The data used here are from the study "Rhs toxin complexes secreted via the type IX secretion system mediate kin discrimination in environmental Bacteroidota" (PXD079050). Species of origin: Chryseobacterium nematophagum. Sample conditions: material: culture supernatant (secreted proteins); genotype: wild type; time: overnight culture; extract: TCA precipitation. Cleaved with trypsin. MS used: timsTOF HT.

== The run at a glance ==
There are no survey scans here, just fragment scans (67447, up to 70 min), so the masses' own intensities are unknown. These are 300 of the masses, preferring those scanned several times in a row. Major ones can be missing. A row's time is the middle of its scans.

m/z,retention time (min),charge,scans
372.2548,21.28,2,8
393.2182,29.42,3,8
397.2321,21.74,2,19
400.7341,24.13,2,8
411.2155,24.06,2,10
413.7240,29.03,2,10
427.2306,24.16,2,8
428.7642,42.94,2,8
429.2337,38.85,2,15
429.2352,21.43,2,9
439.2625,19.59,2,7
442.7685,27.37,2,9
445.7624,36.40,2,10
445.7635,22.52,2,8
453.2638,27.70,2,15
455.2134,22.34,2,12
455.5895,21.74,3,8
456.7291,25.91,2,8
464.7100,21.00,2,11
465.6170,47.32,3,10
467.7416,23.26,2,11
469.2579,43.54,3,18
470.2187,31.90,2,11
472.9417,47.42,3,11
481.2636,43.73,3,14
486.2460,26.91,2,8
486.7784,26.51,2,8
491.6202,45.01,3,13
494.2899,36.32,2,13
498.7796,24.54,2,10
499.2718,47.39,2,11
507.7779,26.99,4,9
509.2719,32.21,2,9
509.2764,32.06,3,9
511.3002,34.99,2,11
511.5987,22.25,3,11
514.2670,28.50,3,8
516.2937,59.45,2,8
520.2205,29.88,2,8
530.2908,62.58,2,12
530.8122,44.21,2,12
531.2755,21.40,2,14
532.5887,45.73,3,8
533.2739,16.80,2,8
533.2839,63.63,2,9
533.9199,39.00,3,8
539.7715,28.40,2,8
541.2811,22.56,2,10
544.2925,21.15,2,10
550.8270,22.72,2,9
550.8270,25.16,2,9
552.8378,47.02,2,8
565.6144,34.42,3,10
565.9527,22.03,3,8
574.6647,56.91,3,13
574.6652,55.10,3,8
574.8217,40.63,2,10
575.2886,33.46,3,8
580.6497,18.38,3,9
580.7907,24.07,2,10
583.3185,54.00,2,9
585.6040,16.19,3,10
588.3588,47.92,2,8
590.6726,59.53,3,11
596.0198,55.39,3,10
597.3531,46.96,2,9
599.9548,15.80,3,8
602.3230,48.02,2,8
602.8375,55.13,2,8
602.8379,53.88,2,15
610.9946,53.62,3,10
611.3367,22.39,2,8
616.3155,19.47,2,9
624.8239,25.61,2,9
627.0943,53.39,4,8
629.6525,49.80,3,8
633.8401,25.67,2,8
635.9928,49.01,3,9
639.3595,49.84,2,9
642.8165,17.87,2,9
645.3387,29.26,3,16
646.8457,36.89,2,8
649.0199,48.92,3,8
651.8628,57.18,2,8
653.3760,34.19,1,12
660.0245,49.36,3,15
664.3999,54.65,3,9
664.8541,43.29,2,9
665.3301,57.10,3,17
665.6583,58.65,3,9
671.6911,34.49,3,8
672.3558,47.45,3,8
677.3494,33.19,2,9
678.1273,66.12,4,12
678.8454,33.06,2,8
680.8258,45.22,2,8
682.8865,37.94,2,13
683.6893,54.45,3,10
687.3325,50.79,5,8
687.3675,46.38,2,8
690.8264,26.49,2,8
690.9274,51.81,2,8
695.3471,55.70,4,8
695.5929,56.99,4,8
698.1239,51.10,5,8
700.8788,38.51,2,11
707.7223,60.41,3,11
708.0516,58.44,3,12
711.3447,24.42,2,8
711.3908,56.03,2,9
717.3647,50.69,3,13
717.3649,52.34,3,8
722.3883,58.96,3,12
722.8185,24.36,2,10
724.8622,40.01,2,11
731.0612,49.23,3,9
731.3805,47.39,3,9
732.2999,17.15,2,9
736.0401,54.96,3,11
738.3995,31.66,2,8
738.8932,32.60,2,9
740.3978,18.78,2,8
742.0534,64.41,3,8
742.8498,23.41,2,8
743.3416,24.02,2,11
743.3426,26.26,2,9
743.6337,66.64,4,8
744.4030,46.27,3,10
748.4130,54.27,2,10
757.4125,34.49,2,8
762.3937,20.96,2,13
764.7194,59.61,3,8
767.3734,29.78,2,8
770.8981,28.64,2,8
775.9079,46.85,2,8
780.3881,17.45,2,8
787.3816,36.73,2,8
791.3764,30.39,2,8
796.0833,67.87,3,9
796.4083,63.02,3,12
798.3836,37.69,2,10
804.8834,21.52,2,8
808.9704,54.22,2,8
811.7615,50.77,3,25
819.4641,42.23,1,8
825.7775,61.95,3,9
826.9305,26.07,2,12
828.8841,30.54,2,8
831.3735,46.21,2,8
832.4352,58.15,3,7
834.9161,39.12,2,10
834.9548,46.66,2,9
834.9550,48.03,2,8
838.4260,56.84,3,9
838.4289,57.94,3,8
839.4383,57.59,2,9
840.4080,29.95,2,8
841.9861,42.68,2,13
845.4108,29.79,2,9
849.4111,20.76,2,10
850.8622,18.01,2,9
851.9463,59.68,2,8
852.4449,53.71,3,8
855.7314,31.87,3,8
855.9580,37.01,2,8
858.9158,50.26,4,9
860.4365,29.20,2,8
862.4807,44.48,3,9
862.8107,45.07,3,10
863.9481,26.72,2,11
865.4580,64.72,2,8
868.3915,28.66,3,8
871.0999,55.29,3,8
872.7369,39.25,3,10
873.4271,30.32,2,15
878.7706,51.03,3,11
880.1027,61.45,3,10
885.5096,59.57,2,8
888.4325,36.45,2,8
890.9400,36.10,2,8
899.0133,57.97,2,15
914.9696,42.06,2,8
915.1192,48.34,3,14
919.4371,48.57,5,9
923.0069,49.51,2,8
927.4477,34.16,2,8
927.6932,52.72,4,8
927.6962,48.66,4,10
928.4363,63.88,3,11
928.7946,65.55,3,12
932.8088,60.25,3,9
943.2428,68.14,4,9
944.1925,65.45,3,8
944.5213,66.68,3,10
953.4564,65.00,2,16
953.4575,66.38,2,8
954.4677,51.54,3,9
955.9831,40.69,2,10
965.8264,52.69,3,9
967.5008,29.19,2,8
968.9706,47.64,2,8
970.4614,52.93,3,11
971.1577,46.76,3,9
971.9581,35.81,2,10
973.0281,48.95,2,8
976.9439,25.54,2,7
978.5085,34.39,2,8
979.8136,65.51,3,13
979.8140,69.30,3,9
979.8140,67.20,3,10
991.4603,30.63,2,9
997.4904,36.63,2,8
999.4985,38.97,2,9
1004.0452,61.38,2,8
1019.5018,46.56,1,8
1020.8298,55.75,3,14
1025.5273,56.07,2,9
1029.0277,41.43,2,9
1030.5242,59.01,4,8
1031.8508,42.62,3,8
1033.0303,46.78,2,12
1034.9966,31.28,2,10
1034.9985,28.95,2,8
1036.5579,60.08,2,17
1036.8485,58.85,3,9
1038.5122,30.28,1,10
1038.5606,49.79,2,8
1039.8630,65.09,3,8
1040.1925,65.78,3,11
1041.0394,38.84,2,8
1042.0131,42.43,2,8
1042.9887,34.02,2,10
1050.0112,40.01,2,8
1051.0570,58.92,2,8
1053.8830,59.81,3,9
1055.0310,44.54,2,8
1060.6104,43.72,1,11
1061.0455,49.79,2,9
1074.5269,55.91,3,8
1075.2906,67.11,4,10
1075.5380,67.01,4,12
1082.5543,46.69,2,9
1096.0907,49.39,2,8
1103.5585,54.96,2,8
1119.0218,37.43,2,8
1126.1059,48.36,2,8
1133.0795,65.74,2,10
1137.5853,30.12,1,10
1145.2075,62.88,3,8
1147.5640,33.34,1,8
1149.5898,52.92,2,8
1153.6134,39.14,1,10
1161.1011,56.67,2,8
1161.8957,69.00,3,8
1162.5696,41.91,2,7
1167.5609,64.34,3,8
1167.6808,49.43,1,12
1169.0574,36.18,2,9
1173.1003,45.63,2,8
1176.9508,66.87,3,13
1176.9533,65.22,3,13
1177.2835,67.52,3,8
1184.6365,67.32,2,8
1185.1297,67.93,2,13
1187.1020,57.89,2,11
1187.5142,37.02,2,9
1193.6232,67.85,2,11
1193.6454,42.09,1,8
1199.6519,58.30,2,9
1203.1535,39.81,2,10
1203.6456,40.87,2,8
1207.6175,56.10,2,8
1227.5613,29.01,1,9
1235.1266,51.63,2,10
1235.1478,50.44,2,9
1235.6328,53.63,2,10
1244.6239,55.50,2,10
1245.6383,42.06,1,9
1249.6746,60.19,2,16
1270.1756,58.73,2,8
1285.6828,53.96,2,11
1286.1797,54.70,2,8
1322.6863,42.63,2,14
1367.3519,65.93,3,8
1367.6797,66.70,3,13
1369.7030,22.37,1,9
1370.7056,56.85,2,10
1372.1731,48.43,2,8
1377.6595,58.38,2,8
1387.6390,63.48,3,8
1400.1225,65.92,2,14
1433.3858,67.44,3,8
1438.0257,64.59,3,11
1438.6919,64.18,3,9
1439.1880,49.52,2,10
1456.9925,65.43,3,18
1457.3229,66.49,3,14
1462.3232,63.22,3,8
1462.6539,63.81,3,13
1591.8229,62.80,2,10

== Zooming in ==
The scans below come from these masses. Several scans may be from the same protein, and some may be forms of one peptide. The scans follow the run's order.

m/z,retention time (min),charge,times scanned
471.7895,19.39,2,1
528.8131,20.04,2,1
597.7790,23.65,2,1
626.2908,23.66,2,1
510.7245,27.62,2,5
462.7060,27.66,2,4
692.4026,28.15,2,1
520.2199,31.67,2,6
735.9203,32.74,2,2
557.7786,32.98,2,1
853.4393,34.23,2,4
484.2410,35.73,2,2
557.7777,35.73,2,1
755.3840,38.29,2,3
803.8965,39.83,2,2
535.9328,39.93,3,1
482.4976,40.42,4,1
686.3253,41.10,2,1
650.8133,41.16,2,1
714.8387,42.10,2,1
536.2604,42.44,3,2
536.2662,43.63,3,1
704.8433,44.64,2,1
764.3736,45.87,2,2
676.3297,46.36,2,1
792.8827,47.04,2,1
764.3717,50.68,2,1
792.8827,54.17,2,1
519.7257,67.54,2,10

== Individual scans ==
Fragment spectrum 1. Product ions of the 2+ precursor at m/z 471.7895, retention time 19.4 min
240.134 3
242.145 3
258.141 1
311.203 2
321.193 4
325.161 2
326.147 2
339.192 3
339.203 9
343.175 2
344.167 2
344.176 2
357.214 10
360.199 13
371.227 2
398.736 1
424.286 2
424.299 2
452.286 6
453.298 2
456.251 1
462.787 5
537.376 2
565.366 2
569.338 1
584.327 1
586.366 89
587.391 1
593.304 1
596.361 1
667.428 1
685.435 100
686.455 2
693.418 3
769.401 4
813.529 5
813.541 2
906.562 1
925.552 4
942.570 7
Fragment assignments:
| m/z | ion |
|---|---|
| 360.199 | y3 |
| 586.366 | y5 |
| 685.435 | y6 |
| 813.529 | y7 |
| 258.141 | b2 |
| 357.214 | b3 |
| 343.175 | y3-17 |
| 569.338 | y5-17 |
| 240.134 | b2-18 |
| 339.203 | b3-18 |
| 452.286 | b4-18 |
| 565.366 | b5-18 |
| 462.787 | precursor-18^2 |
| 942.570 | precursor |
ID: EKVIIQGR
Probability: 99%

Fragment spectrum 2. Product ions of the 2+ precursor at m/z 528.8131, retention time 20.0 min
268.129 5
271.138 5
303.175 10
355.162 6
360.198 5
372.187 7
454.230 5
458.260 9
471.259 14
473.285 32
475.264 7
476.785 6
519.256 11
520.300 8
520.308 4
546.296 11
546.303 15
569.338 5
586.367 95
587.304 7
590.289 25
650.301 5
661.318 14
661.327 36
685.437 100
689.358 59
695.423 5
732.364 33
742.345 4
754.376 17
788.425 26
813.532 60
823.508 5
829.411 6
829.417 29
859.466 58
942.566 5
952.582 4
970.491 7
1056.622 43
Against scan 1, this peptide measures about 114.05 Da heavier. The peaks in common include scan 1's y3, y5, y6 and y7. Shifted by that mass: that scan's b2 to 372.187 (b3 here), b3 to 471.259 (b4 here).
Fragment assignments:
| m/z | ion |
|---|---|
| 360.198 | y3 |
| 473.285 | y4 |
| 586.367 | y5 |
| 685.437 | y6 |
| 813.532 | y7 |
| 942.566 | y8 |
| 372.187 | b3 |
| 471.259 | b4 |
| 569.338 | y5-17 |
| 355.162 | b3-17 |
| 454.230 | b4-17 |
| 520.300 | precursor-17^2 |
| 1056.622 | precursor |
ID: NEKVIIQGR
Probability: 99%

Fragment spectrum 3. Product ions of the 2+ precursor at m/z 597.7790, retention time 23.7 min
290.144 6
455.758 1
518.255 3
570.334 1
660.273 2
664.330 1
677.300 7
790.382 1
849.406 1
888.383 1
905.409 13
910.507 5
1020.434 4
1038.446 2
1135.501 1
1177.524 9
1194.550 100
Fragment assignments:
| m/z | ion |
|---|---|
| 290.144 | y2 |
| 518.255 | y4 |
| 1038.446 | y9 |
| 677.300 | b6 |
| 790.382 | b7 |
| 905.409 | b8 |
| 1020.434 | b9 |
| 660.273 | b6-17 |
| 888.383 | b8-17 |
| 1194.550 | precursor |
ID: RNGSFDIDDR
Probability: 99%

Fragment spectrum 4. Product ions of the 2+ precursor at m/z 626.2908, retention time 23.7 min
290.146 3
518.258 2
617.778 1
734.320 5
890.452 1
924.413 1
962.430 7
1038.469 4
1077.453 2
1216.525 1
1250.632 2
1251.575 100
Compared with scan 3, the neutral mass is about 57.02 Da heavier. Shared peaks include scan 3's y2 and y4. Shifted by that mass: that scan's b6 to 734.320 (b7 here), b8 to 962.430 (b9 here), b9 to 1077.453 (b10 here).
Fragment assignments:
| m/z | ion |
|---|---|
| 290.146 | y2 |
| 518.258 | y4 |
| 924.413 | y8 |
| 734.320 | b7 |
| 962.430 | b9 |
| 1077.453 | b10 |
| 617.778 | precursor-17^2 |
| 1251.575 | precursor |
ID: GRNGSFDIDDR
Probability: 99%

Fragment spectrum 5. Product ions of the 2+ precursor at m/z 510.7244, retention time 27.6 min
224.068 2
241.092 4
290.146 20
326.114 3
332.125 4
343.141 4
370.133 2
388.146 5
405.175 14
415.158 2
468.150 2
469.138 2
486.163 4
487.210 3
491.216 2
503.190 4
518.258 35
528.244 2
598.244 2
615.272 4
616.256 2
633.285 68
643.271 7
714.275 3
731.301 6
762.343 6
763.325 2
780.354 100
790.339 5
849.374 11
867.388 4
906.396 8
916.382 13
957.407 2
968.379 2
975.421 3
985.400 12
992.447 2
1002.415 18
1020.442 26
Relative to scan 3, this peptide measures about 174.11 Da lighter. The peaks in common include scan 3's y2 and y4. Moved by the same mass: that scan's b6 to 503.190 (b5 here), b8 to 731.301 (b7 here).
Fragment assignments:
| m/z | ion |
|---|---|
| 290.146 | y2 |
| 405.175 | y3 |
| 518.258 | y4 |
| 633.285 | y5 |
| 780.354 | y6 |
| 849.374 | y7 |
| 906.396 | y8 |
| 241.092 | b3 |
| 503.190 | b5 |
| 731.301 | b7 |
| 388.146 | y3-17 |
| 615.272 | y5-18 |
| 616.256 | y5-17 |
| 762.343 | y6-18 |
| 763.325 | y6-17 |
| 224.068 | b3-17 |
| 486.163 | b5-17 |
| 714.275 | b7-17 |
| 1020.442 | precursor |
| 332.125 | internal S[Dehydrated]FD |
| 491.216 | internal FDID |
ID: NGS[Dehydrated]FDIDDR
Probability: 80%

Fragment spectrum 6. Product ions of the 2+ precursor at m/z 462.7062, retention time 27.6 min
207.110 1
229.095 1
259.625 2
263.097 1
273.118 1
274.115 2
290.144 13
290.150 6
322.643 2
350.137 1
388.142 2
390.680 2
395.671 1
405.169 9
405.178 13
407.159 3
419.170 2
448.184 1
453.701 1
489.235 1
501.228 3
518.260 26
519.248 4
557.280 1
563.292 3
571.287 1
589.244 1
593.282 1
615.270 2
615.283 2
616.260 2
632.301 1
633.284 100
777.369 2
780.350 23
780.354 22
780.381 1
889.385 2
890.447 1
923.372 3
Relative to scan 3, this peptide measures about 270.15 Da lighter. Recurring here: scan 3's y2 and y4. Moved by the same mass: that scan's b6 to 407.159 (b4 here).
Fragment assignments:
| m/z | ion |
|---|---|
| 290.144 | y2 |
| 405.169 | y3 |
| 518.260 | y4 |
| 633.284 | y5 |
| 780.354 | y6 |
| 390.680 | y6^2 |
| 407.159 | b4 |
| 273.118 | y2-17 |
| 388.142 | y3-17 |
| 501.228 | y4-17 |
| 615.270 | y5-18 |
| 616.260 | y5-17 |
| 274.115 | b3-18 |
| 453.701 | precursor-18^2 |
| 350.137 | internal SFD |
ID: GSFDIDDR
Probability: 99%

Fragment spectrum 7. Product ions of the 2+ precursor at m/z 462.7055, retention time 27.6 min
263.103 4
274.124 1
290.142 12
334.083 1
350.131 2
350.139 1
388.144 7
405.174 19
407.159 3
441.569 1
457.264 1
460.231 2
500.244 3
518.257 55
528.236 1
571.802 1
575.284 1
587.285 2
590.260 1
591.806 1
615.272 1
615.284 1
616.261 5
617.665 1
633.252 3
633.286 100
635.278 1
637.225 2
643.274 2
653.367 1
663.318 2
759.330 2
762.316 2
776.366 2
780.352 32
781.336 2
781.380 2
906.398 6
Same precursor as scan 6 and at about the same time. The peaks in common include scan 6's b4, y2, y3, y4, y5 and y6.
Fragment assignments:
| m/z | ion |
|---|---|
| 290.142 | y2 |
| 405.174 | y3 |
| 518.257 | y4 |
| 633.286 | y5 |
| 780.352 | y6 |
| 407.159 | b4 |
| 635.278 | b6 |
| 388.144 | y3-17 |
| 500.244 | y4-18 |
| 615.272 | y5-18 |
| 616.261 | y5-17 |
| 274.124 | b3-18 |
| 263.103 | internal FD |
| 350.139 | internal SFD |
ID: GSFDIDDR
Probability: 99%

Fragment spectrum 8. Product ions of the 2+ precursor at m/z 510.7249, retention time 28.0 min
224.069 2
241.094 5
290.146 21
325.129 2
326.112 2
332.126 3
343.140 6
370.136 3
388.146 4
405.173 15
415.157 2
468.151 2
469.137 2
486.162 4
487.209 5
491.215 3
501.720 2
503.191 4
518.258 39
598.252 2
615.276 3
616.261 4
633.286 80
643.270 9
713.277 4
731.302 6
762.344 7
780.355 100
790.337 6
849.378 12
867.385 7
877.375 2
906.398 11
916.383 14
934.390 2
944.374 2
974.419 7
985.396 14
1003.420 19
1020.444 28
Compared with scan 6, this peptide measures about 96.04 Da heavier. Recurring here: scan 6's y2, y3, y4, y5 and y6. Shifted by that mass: scan 6's b4 to 503.191 (b5 here).
Fragment assignments:
| m/z | ion |
|---|---|
| 290.146 | y2 |
| 405.173 | y3 |
| 518.258 | y4 |
| 633.286 | y5 |
| 780.355 | y6 |
| 849.378 | y7 |
| 906.398 | y8 |
| 241.094 | b3 |
| 503.191 | b5 |
| 731.302 | b7 |
| 388.146 | y3-17 |
| 615.276 | y5-18 |
| 762.344 | y6-18 |
| 224.069 | b3-17 |
| 486.162 | b5-17 |
| 501.720 | precursor-18^2 |
| 1020.444 | precursor |
| 332.126 | internal S[Dehydrated]FD |
| 491.215 | internal FDID |
ID: NGS[Dehydrated]FDIDDR
Probability: 80%

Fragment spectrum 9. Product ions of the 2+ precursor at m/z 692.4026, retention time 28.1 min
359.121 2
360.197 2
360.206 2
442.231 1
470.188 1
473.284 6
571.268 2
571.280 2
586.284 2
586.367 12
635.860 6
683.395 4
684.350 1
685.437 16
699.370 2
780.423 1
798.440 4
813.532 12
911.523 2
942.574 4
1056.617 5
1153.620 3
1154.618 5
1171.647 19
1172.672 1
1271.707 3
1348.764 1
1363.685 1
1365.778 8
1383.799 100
Relative to scan 2, the neutral mass is about 327.18 Da heavier. Recurring here: scan 2's y3, y4, y5, y6, y7 and y8. Shifted by that mass: that scan's b3 to 699.370 (b6 here), b4 to 798.440 (b7 here).
Fragment assignments:
| m/z | ion |
|---|---|
| 360.197 | y3 |
| 473.284 | y4 |
| 586.367 | y5 |
| 685.437 | y6 |
| 813.532 | y7 |
| 942.574 | y8 |
| 1056.617 | y9 |
| 1171.647 | y10 |
| 635.860 | y11^2 |
| 442.231 | b4 |
| 571.268 | b5 |
| 699.370 | b6 |
| 798.440 | b7 |
| 911.523 | b8 |
| 1154.618 | y10-17 |
| 780.423 | b7-18 |
| 683.395 | precursor-18^2 |
| 1383.799 | precursor |
| 359.121 | internal DNE |
ID: LVDNEKVIIQGR
Probability: 99%

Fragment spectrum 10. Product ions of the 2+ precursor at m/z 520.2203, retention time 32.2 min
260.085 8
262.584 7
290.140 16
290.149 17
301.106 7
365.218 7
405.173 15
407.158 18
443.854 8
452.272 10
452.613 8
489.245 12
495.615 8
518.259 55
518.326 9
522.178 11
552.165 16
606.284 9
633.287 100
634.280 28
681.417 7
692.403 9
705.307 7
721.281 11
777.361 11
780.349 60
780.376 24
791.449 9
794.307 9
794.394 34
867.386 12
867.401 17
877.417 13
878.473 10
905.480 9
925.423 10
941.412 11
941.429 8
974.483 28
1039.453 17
Relative to scan 6, the neutral mass is about 115.03 Da heavier. The peaks in common include scan 6's y2, y3, y4, y5 and y6. Moved by the same mass: scan 6's b4 to 522.178 (b5 here).
Fragment assignments:
| m/z | ion |
|---|---|
| 290.149 | y2 |
| 405.173 | y3 |
| 518.259 | y4 |
| 633.287 | y5 |
| 780.349 | y6 |
| 867.386 | y7 |
| 260.085 | b3 |
| 407.158 | b4 |
| 522.178 | b5 |
ID: N[Deamidated]GSFDIDDR
Probability: 98%

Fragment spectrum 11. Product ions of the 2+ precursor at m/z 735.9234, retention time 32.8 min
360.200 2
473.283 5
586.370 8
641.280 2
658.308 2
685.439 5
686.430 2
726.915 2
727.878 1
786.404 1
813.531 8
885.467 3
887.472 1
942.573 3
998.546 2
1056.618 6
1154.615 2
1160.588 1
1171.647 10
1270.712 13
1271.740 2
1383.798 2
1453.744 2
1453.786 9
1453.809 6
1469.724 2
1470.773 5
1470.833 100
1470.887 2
Relative to scan 9, this peptide measures about 87.04 Da heavier. Shared peaks include scan 9's y3, y4, y5, y6, y7, y8, y9 and y10. Moved by the same mass: that scan's b5 to 658.308 (b6 here), b6 to 786.404 (b7 here), b7 to 885.467 (b8 here), b8 to 998.546 (b9 here).
Fragment assignments:
| m/z | ion |
|---|---|
| 360.200 | y3 |
| 473.283 | y4 |
| 586.370 | y5 |
| 685.439 | y6 |
| 813.531 | y7 |
| 942.573 | y8 |
| 1056.618 | y9 |
| 1171.647 | y10 |
| 1270.712 | y11 |
| 1383.798 | y12 |
| 658.308 | b6 |
| 786.404 | b7 |
| 885.467 | b8 |
| 998.546 | b9 |
| 1154.615 | y10-17 |
| 641.280 | b6-17 |
| 726.915 | precursor-18^2 |
| 1470.833 | precursor |
ID: SLVDNEKVIIQGR
Probability: 99%

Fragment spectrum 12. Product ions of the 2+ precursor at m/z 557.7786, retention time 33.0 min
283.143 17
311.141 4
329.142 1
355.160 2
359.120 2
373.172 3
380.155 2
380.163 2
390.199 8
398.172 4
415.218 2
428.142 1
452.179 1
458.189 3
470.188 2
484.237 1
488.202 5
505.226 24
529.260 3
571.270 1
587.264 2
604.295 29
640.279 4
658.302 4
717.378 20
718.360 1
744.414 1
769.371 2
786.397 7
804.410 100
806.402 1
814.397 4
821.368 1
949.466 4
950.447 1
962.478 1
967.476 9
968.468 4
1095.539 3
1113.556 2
Fragment assignments:
| m/z | ion |
|---|---|
| 390.199 | y3 |
| 505.226 | y4 |
| 604.295 | y5 |
| 717.378 | y6 |
| 804.410 | y7 |
| 967.476 | y8 |
| 484.237 | y8^2 |
| 311.141 | b2 |
| 398.172 | b3 |
| 373.172 | y3-17 |
| 488.202 | y4-17 |
| 587.264 | y5-17 |
| 786.397 | y7-18 |
| 949.466 | y8-18 |
| 950.447 | y8-17 |
| 380.163 | b3-18 |
| 283.143 | a2 |
| 359.120 | internal DNE |
| 415.218 | internal SLVD |
| 458.189 | internal VDNE |
ID: FYSLVDNEK
Probability: 99%

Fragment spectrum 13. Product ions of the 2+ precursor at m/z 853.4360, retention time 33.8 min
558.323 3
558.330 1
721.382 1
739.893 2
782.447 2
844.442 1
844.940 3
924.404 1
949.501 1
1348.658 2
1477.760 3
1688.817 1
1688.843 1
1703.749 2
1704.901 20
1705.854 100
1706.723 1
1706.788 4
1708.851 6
Fragment assignments:
| m/z | ion |
|---|---|
| 924.404 | y8 |
| 782.447 | b7 |
| 1705.854 | precursor |
ID: VIIQGRN[Deamidated]GSFDIDDR
Probability: 35%
Other contenders: VIIQ[Deamidated]GRNGSFDIDDR (5%)
Too few site-determining ions to place the modification firmly.

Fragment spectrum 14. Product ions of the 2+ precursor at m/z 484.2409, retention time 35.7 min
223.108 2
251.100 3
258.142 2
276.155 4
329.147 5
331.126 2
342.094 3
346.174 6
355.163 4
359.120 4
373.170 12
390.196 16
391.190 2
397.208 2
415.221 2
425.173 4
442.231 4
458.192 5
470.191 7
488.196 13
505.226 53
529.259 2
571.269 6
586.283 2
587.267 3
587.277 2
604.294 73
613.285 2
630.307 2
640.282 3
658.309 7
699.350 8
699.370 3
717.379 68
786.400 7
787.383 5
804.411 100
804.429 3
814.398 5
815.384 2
Compared with scan 12, this peptide measures about 147.08 Da lighter. The peaks in common include that scan's y3, y4, y5, y6 and y7. Shifted by that mass: that scan's b3 to 251.100 (b2 here).
Fragment assignments:
| m/z | ion |
|---|---|
| 276.155 | y2 |
| 390.196 | y3 |
| 505.226 | y4 |
| 604.294 | y5 |
| 717.379 | y6 |
| 804.411 | y7 |
| 251.100 | b2 |
| 258.142 | y2-18 |
| 373.170 | y3-17 |
| 488.196 | y4-17 |
| 586.283 | y5-18 |
| 587.267 | y5-17 |
| 699.370 | y6-18 |
| 786.400 | y7-18 |
| 787.383 | y7-17 |
| 346.174 | b3-18 |
| 223.108 | a2 |
| 329.147 | internal VDN |
| 359.120 | internal DNE |
| 415.221 | internal SLVD |
| 442.231 | internal LVDN |
| 458.192 | internal VDNE |
ID: YSLVDNEK
Probability: 99%

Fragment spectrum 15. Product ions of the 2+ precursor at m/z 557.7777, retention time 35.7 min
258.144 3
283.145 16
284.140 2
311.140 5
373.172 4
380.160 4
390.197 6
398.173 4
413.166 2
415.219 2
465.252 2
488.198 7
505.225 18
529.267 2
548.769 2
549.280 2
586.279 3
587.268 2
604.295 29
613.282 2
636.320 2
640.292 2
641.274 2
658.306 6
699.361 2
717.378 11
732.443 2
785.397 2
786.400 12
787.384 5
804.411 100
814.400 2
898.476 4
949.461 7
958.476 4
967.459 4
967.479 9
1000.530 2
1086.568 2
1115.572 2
The same precursor as scan 12, but 3 min later. Recurring here: that scan's b2, b3, y3, y4, y5, y6, y7 and y8.
Fragment assignments:
| m/z | ion |
|---|---|
| 390.197 | y3 |
| 505.225 | y4 |
| 604.295 | y5 |
| 717.378 | y6 |
| 804.411 | y7 |
| 967.479 | y8 |
| 311.140 | b2 |
| 398.173 | b3 |
| 258.144 | y2-18 |
| 373.172 | y3-17 |
| 488.198 | y4-17 |
| 586.279 | y5-18 |
| 587.268 | y5-17 |
| 699.361 | y6-18 |
| 786.400 | y7-18 |
| 787.384 | y7-17 |
| 949.461 | y8-18 |
| 380.160 | b3-18 |
| 283.145 | a2 |
| 548.769 | precursor-18^2 |
| 415.219 | internal SLVD |
ID: FYSLVDNEK
Probability: 99%

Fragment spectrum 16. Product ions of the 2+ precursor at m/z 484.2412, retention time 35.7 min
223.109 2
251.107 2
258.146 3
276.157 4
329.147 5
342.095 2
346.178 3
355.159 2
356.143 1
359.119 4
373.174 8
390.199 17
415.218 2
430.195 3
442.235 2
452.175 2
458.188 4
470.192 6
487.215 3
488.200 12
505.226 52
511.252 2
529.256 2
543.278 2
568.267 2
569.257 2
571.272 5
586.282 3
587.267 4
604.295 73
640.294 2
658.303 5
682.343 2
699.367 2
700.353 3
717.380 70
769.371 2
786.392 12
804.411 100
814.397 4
The same precursor as scan 14 and at about the same time. Recurring here: scan 14's y2, y3, y4, y5, y6 and y7.
Fragment assignments:
| m/z | ion |
|---|---|
| 276.157 | y2 |
| 390.199 | y3 |
| 505.226 | y4 |
| 604.295 | y5 |
| 717.380 | y6 |
| 804.411 | y7 |
| 258.146 | y2-18 |
| 373.174 | y3-17 |
| 487.215 | y4-18 |
| 488.200 | y4-17 |
| 586.282 | y5-18 |
| 587.267 | y5-17 |
| 699.367 | y6-18 |
| 700.353 | y6-17 |
| 346.178 | b3-18 |
| 223.109 | a2 |
| 329.147 | internal VDN |
| 359.119 | internal DNE |
| 415.218 | internal SLVD |
| 458.188 | internal VDNE |
ID: YSLVDNEK
Probability: 99%

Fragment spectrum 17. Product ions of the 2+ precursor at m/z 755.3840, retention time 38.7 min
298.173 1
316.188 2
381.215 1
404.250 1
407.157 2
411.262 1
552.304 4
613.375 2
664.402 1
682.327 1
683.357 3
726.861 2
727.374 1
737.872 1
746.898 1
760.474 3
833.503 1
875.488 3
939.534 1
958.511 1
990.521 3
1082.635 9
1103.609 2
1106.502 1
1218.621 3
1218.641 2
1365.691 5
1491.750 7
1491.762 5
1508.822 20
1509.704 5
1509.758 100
Against scan 6, this peptide measures about 585.36 Da heavier. The peaks in common include scan 6's b4. Moved by the same mass: that scan's y2 to 875.488 (y8 here), y3 to 990.521 (y9 here), y4 to 1103.609 (y10 here), y5 to 1218.641 (y11 here), y6 to 1365.691 (y12 here).
Fragment assignments:
| m/z | ion |
|---|---|
| 404.250 | y4 |
| 760.474 | y7 |
| 875.488 | y8 |
| 990.521 | y9 |
| 1103.609 | y10 |
| 552.304 | y10^2 |
| 1218.641 | y11 |
| 1365.691 | y12 |
| 683.357 | y12^2 |
| 726.861 | y13^2 |
| 407.157 | b4 |
| 1106.502 | b10 |
| 682.327 | b13^2 |
| 1509.758 | precursor |
ID: GSFDIDDRISLGSK
Probability: 99%

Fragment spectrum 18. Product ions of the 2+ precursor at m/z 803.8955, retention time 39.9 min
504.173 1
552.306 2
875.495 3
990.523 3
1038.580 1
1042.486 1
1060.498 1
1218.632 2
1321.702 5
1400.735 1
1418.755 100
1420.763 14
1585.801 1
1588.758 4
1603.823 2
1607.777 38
Fragment assignments:
| m/z | ion |
|---|---|
| 875.495 | y8 |
| 990.523 | y9 |
| 552.306 | y10^2 |
| 1218.632 | y11 |
| 504.173 | b5 |
ID: N[Ammonia-loss]GSFDIDDRISLGSK
Probability: 35%

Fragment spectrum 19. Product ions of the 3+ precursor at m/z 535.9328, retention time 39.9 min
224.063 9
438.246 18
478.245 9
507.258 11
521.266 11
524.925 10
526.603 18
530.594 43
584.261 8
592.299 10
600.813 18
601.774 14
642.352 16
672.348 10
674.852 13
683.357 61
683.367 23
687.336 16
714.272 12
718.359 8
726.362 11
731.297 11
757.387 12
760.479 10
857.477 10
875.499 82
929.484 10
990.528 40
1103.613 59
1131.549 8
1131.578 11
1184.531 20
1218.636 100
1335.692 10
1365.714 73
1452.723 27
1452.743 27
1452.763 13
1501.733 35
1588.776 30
Against scan 17, the neutral mass is about 96.02 Da heavier. Shared peaks include scan 17's y7, y8, y9, y10, y11, y12 and y12^2.
Fragment assignments:
| m/z | ion |
|---|---|
| 760.479 | y7 |
| 875.499 | y8 |
| 438.246 | y8^2 |
| 990.528 | y9 |
| 1103.613 | y10 |
| 1218.636 | y11 |
| 1365.714 | y12 |
| 683.357 | y12^2 |
| 731.297 | b7 |
| 601.774 | b11^2 |
| 857.477 | y8-18 |
| 600.813 | y11-18^2 |
| 674.852 | y12-17^2 |
| 224.063 | b3-17 |
| 714.272 | b7-17 |
| 1184.531 | b11-18 |
ID: NGS[Dehydrated]FDIDDRISLGSK
Probability: 85%

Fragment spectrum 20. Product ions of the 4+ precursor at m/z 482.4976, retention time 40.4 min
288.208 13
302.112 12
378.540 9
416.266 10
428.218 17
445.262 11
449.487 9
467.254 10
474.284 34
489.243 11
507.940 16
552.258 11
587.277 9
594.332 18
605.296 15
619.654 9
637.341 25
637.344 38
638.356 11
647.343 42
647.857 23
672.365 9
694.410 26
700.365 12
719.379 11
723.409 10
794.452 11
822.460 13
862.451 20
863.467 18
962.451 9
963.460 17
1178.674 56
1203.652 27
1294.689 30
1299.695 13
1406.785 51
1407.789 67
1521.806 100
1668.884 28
Fragment assignments:
| m/z | ion |
|---|---|
| 594.332 | y5 |
| 794.452 | y7 |
| 1178.674 | y10 |
| 647.343 | y11^2 |
| 1406.785 | y12 |
| 1521.806 | y13 |
| 507.940 | y13^3 |
| 1668.884 | y14 |
| 445.262 | y8-18^2 |
| 638.356 | y11-18^2 |
| 1407.789 | y12 isotope |
ID: NGSFDIDDRISLGSKFR
Probability: 90%

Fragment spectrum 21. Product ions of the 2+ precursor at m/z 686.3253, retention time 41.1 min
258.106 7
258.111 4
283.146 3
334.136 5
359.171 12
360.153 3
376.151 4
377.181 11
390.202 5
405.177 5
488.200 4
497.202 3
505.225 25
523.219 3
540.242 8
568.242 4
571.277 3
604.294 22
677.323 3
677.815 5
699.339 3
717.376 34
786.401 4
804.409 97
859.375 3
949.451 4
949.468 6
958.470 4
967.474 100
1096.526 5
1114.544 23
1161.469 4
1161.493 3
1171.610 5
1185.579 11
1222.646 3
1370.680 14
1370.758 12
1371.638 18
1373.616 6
Compared with scan 12, the neutral mass is about 257.09 Da heavier. Shared peaks include that scan's y3, y4, y5, y6, y7 and y8. Shifted by that mass: scan 12's b2 to 568.242 (b5 here).
Fragment assignments:
| m/z | ion |
|---|---|
| 390.202 | y3 |
| 505.225 | y4 |
| 604.294 | y5 |
| 717.376 | y6 |
| 804.409 | y7 |
| 967.474 | y8 |
| 1114.544 | y9 |
| 1185.579 | y10 |
| 258.111 | b3 |
| 405.177 | b4 |
| 568.242 | b5 |
| 488.200 | y4-17 |
| 786.401 | y7-18 |
| 949.468 | y8-18 |
| 1096.526 | y9-18 |
| 377.181 | a4 |
| 540.242 | a5 |
| 677.323 | precursor-18^2 |
| 677.815 | precursor-17^2 |
| 1371.638 | precursor |
| 497.202 | internal DAFY |
ID: ADAFYSLVDNEK
Probability: 99%

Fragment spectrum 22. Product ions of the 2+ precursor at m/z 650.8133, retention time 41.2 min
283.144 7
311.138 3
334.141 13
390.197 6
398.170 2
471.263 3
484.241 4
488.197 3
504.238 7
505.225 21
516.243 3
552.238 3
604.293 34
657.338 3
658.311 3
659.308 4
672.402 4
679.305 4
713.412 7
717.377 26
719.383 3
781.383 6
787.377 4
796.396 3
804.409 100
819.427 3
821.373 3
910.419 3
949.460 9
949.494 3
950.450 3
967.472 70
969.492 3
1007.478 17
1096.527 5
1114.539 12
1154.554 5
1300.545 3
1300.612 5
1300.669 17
Compared with scan 21, this peptide measures about 71.02 Da lighter. The peaks in common include that scan's y3, y4, y5, y6, y7, y8 and y9.
Fragment assignments:
| m/z | ion |
|---|---|
| 390.197 | y3 |
| 505.225 | y4 |
| 604.293 | y5 |
| 717.377 | y6 |
| 804.409 | y7 |
| 967.472 | y8 |
| 484.241 | y8^2 |
| 1114.539 | y9 |
| 334.141 | b3 |
| 488.197 | y4-17 |
| 787.377 | y7-17 |
| 949.460 | y8-18 |
| 950.450 | y8-17 |
| 1096.527 | y9-18 |
| 679.305 | b6-18 |
| 1300.612 | precursor |
| 283.144 | internal FY-28 |
| 311.138 | internal FY |
| 398.170 | internal FYS |
ID: DAFYSLVDNEK
Probability: 99%

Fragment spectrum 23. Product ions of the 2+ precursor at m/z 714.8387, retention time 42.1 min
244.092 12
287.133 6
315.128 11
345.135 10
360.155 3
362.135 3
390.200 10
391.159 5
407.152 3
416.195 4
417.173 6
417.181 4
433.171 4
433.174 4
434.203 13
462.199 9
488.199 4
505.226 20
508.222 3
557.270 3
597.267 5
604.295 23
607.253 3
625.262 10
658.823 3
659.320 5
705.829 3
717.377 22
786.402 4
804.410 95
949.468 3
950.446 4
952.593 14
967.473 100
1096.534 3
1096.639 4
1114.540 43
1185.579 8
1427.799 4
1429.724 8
Compared with scan 21, this peptide measures about 57.03 Da heavier. Shared peaks include that scan's y3, y4, y5, y6, y7, y8, y9 and y10. Shifted by that mass: scan 21's b4 to 462.199 (b5 here), b5 to 625.262 (b6 here).
Fragment assignments:
| m/z | ion |
|---|---|
| 390.200 | y3 |
| 505.226 | y4 |
| 604.295 | y5 |
| 717.377 | y6 |
| 804.410 | y7 |
| 967.473 | y8 |
| 1114.540 | y9 |
| 1185.579 | y10 |
| 244.092 | b3 |
| 315.128 | b4 |
| 462.199 | b5 |
| 625.262 | b6 |
| 488.199 | y4-17 |
| 786.402 | y7-18 |
| 949.468 | y8-18 |
| 950.446 | y8-17 |
| 1096.534 | y9-18 |
| 607.253 | b6-18 |
| 287.133 | a4 |
| 434.203 | a5 |
| 597.267 | a6 |
| 705.829 | precursor-18^2 |
ID: GADAFYSLVDNEK
Probability: 99%

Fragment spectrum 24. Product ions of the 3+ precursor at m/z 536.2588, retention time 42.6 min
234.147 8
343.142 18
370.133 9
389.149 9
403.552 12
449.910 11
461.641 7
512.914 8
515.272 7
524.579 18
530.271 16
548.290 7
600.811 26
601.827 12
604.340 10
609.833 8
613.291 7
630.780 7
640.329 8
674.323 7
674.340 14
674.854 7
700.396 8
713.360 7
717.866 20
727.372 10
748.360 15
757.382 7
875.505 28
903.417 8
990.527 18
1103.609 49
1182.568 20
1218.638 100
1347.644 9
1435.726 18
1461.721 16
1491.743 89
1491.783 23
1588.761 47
Fragment assignments:
| m/z | ion |
|---|---|
| 234.147 | y2 |
| 875.505 | y8 |
| 990.527 | y9 |
| 1103.609 | y10 |
| 1218.638 | y11 |
| 609.833 | y11^2 |
| 389.149 | b4 |
| 600.811 | y11-18^2 |
| 674.854 | y12-17^2 |
| 1435.726 | y13-17 |
| 717.866 | y13-18^2 |
| 1491.743 | y14-18 |
| 530.271 | precursor-18^3 |
ID: N[Ammonia-loss]GSFDIDDRISLGSK
Probability: 35%

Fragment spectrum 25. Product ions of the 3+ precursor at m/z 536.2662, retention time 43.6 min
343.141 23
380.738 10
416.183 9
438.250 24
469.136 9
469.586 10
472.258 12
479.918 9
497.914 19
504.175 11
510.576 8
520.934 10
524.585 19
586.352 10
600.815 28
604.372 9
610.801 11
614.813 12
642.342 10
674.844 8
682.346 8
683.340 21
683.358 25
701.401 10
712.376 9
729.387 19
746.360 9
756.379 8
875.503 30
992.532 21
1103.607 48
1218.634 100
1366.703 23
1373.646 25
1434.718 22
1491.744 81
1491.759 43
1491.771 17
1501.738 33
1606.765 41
Relative to scan 19, this peptide measures about 1.00 Da heavier. The peaks in common include scan 19's y8, y8^2, y10, y11 and y12^2.
Fragment assignments:
| m/z | ion |
|---|---|
| 604.372 | y6 |
| 380.738 | y7^2 |
| 875.503 | y8 |
| 438.250 | y8^2 |
| 1103.607 | y10 |
| 1218.634 | y11 |
| 683.358 | y12^2 |
| 504.175 | b5 |
| 1373.646 | b13 |
| 586.352 | y6-18 |
| 600.815 | y11-18^2 |
| 674.844 | y12-17^2 |
| 1434.718 | y13-18 |
| 1491.744 | y14-18 |
ID: N[Ammonia-loss]GSFDIDDRISLGSK
Probability: 70%

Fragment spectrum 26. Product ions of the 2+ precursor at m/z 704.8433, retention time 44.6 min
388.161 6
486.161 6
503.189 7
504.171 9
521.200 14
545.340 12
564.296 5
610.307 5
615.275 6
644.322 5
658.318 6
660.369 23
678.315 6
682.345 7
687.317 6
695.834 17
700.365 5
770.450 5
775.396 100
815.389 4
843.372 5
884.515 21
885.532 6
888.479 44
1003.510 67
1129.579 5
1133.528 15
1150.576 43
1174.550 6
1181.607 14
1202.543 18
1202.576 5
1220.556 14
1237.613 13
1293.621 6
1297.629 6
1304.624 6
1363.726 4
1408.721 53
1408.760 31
Against scan 20, the neutral mass is about 518.29 Da lighter. Moved by the same mass: that scan's y10 to 660.369 (y6 here), y12 to 888.479 (y8 here), y13 to 1003.510 (y9 here), y14 to 1150.576 (y10 here).
Fragment assignments:
| m/z | ion |
|---|---|
| 545.340 | y5 |
| 660.369 | y6 |
| 775.396 | y7 |
| 888.479 | y8 |
| 1003.510 | y9 |
| 1150.576 | y10 |
| 1237.613 | y11 |
| 521.200 | b5 |
| 1133.528 | b10 |
| 1220.556 | b11 |
| 610.307 | y11-18^2 |
| 388.161 | b4-18 |
| 503.189 | b5-18 |
| 504.171 | b5-17 |
| 1202.543 | b11-18 |
| 658.318 | b12-18^2 |
| 695.834 | precursor-18^2 |
ID: NGSFDIDDRISLG
Probability: 99%

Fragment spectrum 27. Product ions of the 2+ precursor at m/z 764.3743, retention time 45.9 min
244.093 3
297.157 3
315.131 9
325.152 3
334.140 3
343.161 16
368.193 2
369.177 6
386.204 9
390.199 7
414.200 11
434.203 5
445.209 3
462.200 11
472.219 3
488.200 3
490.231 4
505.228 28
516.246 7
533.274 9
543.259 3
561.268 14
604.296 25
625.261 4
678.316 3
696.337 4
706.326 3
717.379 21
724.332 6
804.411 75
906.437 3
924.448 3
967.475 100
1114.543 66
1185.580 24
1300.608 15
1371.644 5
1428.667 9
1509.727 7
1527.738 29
Relative to scan 23, the neutral mass is about 99.07 Da heavier. Recurring here: scan 23's y3, y4, y5, y6, y7, y8, y9 and y10. Shifted by that mass: that scan's b3 to 343.161 (b4 here), b4 to 414.200 (b5 here), b5 to 561.268 (b6 here), b6 to 724.332 (b7 here).
Fragment assignments:
| m/z | ion |
|---|---|
| 390.199 | y3 |
| 505.228 | y4 |
| 604.296 | y5 |
| 717.379 | y6 |
| 804.411 | y7 |
| 967.475 | y8 |
| 1114.543 | y9 |
| 1185.580 | y10 |
| 1300.608 | y11 |
| 1371.644 | y12 |
| 1428.667 | y13 |
| 343.161 | b4 |
| 414.200 | b5 |
| 561.268 | b6 |
| 724.332 | b7 |
| 924.448 | b9 |
| 488.200 | y4-17 |
| 325.152 | b4-18 |
| 543.259 | b6-18 |
| 706.326 | b7-18 |
| 906.437 | b9-18 |
| 386.204 | a5 |
| 533.274 | a6 |
| 696.337 | a7 |
| 1527.738 | precursor |
| 244.093 | internal NE |
| 315.131 | internal GADA |
| 334.140 | internal DAF |
ID: VGADAFYSLVDNEK
Probability: 99%

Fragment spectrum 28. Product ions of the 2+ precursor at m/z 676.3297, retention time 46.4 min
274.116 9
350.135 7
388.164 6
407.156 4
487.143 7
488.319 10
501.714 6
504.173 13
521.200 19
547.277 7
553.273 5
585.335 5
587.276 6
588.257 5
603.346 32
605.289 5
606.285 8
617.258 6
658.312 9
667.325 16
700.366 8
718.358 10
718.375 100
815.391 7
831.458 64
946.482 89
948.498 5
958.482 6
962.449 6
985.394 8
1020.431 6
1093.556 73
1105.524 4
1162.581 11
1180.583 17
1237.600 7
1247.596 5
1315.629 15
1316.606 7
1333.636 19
Compared with scan 26, this peptide measures about 57.03 Da lighter. The peaks in common include scan 26's b5. Moved by the same mass: that scan's y5 to 488.319 (y4 here), y6 to 603.346 (y5 here), y7 to 718.375 (y6 here), y8 to 831.458 (y7 here), y9 to 946.482 (y8 here).
Fragment assignments:
| m/z | ion |
|---|---|
| 488.319 | y4 |
| 603.346 | y5 |
| 718.375 | y6 |
| 831.458 | y7 |
| 946.482 | y8 |
| 1093.556 | y9 |
| 547.277 | y9^2 |
| 1180.583 | y10 |
| 1237.600 | y11 |
| 521.200 | b5 |
| 1020.431 | b9 |
| 585.335 | y5-18 |
| 700.366 | y6-18 |
| 1162.581 | y10-18 |
| 388.164 | b4-18 |
| 504.173 | b5-17 |
| 617.258 | b6-17 |
| 501.714 | b9-18^2 |
| 667.325 | precursor-18^2 |
| 350.135 | internal SFD |
| 407.156 | internal GSFD |
ID: NGSFDIDDRISL
Probability: 99%

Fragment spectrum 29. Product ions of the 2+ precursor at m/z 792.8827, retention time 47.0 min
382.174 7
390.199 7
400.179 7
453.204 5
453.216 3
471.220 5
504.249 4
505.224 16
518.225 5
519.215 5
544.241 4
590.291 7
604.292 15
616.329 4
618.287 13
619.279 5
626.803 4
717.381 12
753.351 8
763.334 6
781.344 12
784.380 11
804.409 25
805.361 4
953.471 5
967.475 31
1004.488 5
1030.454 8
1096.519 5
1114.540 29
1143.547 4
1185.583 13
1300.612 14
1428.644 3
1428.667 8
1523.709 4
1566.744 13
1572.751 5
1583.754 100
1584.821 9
Relative to scan 27, the neutral mass is about 57.02 Da heavier. The peaks in common include that scan's y5, y6, y7, y8, y9, y10, y11 and y13. Moved by the same mass: scan 27's b4 to 400.179 (b5 here), b5 to 471.220 (b6 here), b6 to 618.287 (b7 here), b7 to 781.344 (b8 here).
Fragment assignments:
| m/z | ion |
|---|---|
| 390.199 | y3 |
| 505.224 | y4 |
| 604.292 | y5 |
| 717.381 | y6 |
| 804.409 | y7 |
| 967.475 | y8 |
| 1114.540 | y9 |
| 1185.583 | y10 |
| 1300.612 | y11 |
| 1428.667 | y13 |
| 400.179 | b5 |
| 471.220 | b6 |
| 618.287 | b7 |
| 781.344 | b8 |
| 1096.519 | y9-18 |
| 382.174 | b5-18 |
| 453.204 | b6-18 |
| 763.334 | b8-18 |
| 590.291 | a7 |
| 753.351 | a8 |
| 784.380 | precursor-17^2 |
ID: GVGADAFYSLVDNEK
Probability: 99%

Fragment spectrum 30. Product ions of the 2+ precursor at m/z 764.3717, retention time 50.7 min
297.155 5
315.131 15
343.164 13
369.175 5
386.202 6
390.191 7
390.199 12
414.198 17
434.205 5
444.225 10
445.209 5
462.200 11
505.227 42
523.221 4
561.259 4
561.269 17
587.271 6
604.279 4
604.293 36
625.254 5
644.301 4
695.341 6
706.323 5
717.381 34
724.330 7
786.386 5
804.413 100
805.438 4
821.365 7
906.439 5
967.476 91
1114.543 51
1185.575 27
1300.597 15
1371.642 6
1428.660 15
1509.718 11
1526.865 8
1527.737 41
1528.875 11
The same precursor as scan 27, but 5 min later. Shared peaks include scan 27's y6, y7, y8, y9, y10, y11, y12 and y13.
Fragment assignments:
| m/z | ion |
|---|---|
| 390.199 | y3 |
| 505.227 | y4 |
| 604.293 | y5 |
| 717.381 | y6 |
| 804.413 | y7 |
| 967.476 | y8 |
| 1114.543 | y9 |
| 1185.575 | y10 |
| 1300.597 | y11 |
| 1371.642 | y12 |
| 1428.660 | y13 |
| 343.164 | b4 |
| 414.198 | b5 |
| 561.269 | b6 |
| 724.330 | b7 |
| 587.271 | y5-17 |
| 706.323 | b7-18 |
| 906.439 | b9-18 |
| 386.202 | a5 |
| 1527.737 | precursor |
| 315.131 | internal GADA |
ID: VGADAFYSLVDNEK
Probability: 99%

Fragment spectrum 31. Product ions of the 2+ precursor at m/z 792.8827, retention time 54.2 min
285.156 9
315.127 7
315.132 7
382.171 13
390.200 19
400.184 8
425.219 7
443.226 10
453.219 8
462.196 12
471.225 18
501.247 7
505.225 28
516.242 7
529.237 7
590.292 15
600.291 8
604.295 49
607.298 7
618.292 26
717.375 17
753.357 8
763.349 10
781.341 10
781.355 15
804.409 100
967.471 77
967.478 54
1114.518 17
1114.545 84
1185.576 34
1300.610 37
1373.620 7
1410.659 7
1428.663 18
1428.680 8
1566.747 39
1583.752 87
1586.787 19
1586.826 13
The same precursor as scan 29, but 7 min later. Recurring here: that scan's y5, y6, y7, y8, y9, y10, y11 and y13.
Fragment assignments:
| m/z | ion |
|---|---|
| 390.200 | y3 |
| 505.225 | y4 |
| 604.295 | y5 |
| 717.375 | y6 |
| 804.409 | y7 |
| 967.471 | y8 |
| 1114.545 | y9 |
| 1185.576 | y10 |
| 1300.610 | y11 |
| 1428.663 | y13 |
| 285.156 | b4 |
| 400.184 | b5 |
| 471.225 | b6 |
| 618.292 | b7 |
| 781.355 | b8 |
| 1410.659 | y13-18 |
| 382.171 | b5-18 |
| 763.349 | b8-18 |
| 443.226 | a6 |
| 590.292 | a7 |
| 753.357 | a8 |
| 315.132 | internal GADA |
ID: GVGADAFYSLVDNEK
Probability: 99%

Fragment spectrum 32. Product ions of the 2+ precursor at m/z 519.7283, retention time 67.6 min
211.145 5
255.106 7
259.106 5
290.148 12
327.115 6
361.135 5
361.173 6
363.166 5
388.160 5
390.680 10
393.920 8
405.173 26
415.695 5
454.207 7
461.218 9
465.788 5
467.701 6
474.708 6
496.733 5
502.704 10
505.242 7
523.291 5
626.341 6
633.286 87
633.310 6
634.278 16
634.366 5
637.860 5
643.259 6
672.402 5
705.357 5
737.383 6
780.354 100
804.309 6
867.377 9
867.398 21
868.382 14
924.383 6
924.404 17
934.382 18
Compared with scan 10, the neutral mass is about 0.98 Da lighter. Recurring here: that scan's y2, y3, y5, y6 and y7. Moved by the same mass: that scan's b3 to 259.106.
Fragment assignments:
| m/z | ion |
|---|---|
| 290.148 | y2 |
| 405.173 | y3 |
| 633.286 | y5 |
| 780.354 | y6 |
| 390.680 | y6^2 |
| 867.377 | y7 |
| 924.404 | y8 |
| 259.106 | b3 |
| 634.278 | b6 |
| 388.160 | b4-18 |
ID: NGSFDIDDR
Probability: 99%

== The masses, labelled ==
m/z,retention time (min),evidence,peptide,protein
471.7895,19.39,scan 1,EKVIIQGR,T9SS C-terminal target domain-containing protein (A0A3M7LFJ5)
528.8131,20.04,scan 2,NEKVIIQGR,T9SS C-terminal target domain-containing protein (A0A3M7LFJ5)
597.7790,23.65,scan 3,RNGSFDIDDR,T9SS C-terminal target domain-containing protein (A0A3M7LFJ5)
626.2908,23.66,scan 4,GRNGSFDIDDR,T9SS C-terminal target domain-containing protein (A0A3M7LFJ5)
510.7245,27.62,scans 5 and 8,NGS[Dehydrated]FDIDDR (uncertain),"T9SS C-terminal target domain-containing protein (A0A3M7LFJ5), if the peptide is right"
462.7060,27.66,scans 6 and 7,GSFDIDDR,T9SS C-terminal target domain-containing protein (A0A3M7LFJ5)
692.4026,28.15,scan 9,LVDNEKVIIQGR,T9SS C-terminal target domain-containing protein (A0A3M7LFJ5)
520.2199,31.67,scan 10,N[Deamidated]GSFDIDDR,T9SS C-terminal target domain-containing protein (A0A3M7LFJ5)
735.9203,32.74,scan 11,SLVDNEKVIIQGR,T9SS C-terminal target domain-containing protein (A0A3M7LFJ5)
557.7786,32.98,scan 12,FYSLVDNEK,T9SS C-terminal target domain-containing protein (A0A3M7LFJ5)
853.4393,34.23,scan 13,VIIQGRN[Deamidated]GSFDIDDR (only a guess),"T9SS C-terminal target domain-containing protein (A0A3M7LFJ5), if the peptide is right"
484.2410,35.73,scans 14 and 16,YSLVDNEK,T9SS C-terminal target domain-containing protein (A0A3M7LFJ5)
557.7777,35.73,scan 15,FYSLVDNEK,T9SS C-terminal target domain-containing protein (A0A3M7LFJ5)
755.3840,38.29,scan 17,GSFDIDDRISLGSK,T9SS C-terminal target domain-containing protein (A0A3M7LFJ5)
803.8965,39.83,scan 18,N[Ammonia-loss]GSFDIDDRISLGSK (only a guess),"T9SS C-terminal target domain-containing protein (A0A3M7LFJ5), if the peptide is right"
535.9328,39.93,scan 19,NGS[Dehydrated]FDIDDRISLGSK,T9SS C-terminal target domain-containing protein (A0A3M7LFJ5)
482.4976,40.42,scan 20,NGSFDIDDRISLGSKFR,T9SS C-terminal target domain-containing protein (A0A3M7LFJ5)
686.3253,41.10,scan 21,ADAFYSLVDNEK,T9SS C-terminal target domain-containing protein (A0A3M7LFJ5)
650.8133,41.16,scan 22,DAFYSLVDNEK,T9SS C-terminal target domain-containing protein (A0A3M7LFJ5)
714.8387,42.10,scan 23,GADAFYSLVDNEK,T9SS C-terminal target domain-containing protein (A0A3M7LFJ5)
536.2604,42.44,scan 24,N[Ammonia-loss]GSFDIDDRISLGSK (only a guess),"T9SS C-terminal target domain-containing protein (A0A3M7LFJ5), if the peptide is right"
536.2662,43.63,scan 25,N[Ammonia-loss]GSFDIDDRISLGSK (uncertain),"T9SS C-terminal target domain-containing protein (A0A3M7LFJ5), if the peptide is right"
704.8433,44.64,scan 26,NGSFDIDDRISLG,T9SS C-terminal target domain-containing protein (A0A3M7LFJ5)
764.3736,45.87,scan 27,VGADAFYSLVDNEK,T9SS C-terminal target domain-containing protein (A0A3M7LFJ5)
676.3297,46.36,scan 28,NGSFDIDDRISL,T9SS C-terminal target domain-containing protein (A0A3M7LFJ5)
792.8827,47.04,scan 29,GVGADAFYSLVDNEK,T9SS C-terminal target domain-containing protein (A0A3M7LFJ5)
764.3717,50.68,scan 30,VGADAFYSLVDNEK,T9SS C-terminal target domain-containing protein (A0A3M7LFJ5)
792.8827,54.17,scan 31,GVGADAFYSLVDNEK,T9SS C-terminal target domain-containing protein (A0A3M7LFJ5)
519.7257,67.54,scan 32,NGSFDIDDR,T9SS C-terminal target domain-containing protein (A0A3M7LFJ5)

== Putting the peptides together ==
- Scans 1, 2, 3, 4, 6, 7, 9, 10, 11, 12, 14, 15, 16, 17, 19, 20, 21, 22, 23, 26, 27, 28, 29, 30, 31 and 32: 20 peptides of T9SS C-terminal target domain-containing protein (D1632_04965, A0A3M7LFJ5). These scans cover residues 626-663 of its 806 residues. Scans 5, 8, 13, 18, 24 and 25 may belong here too.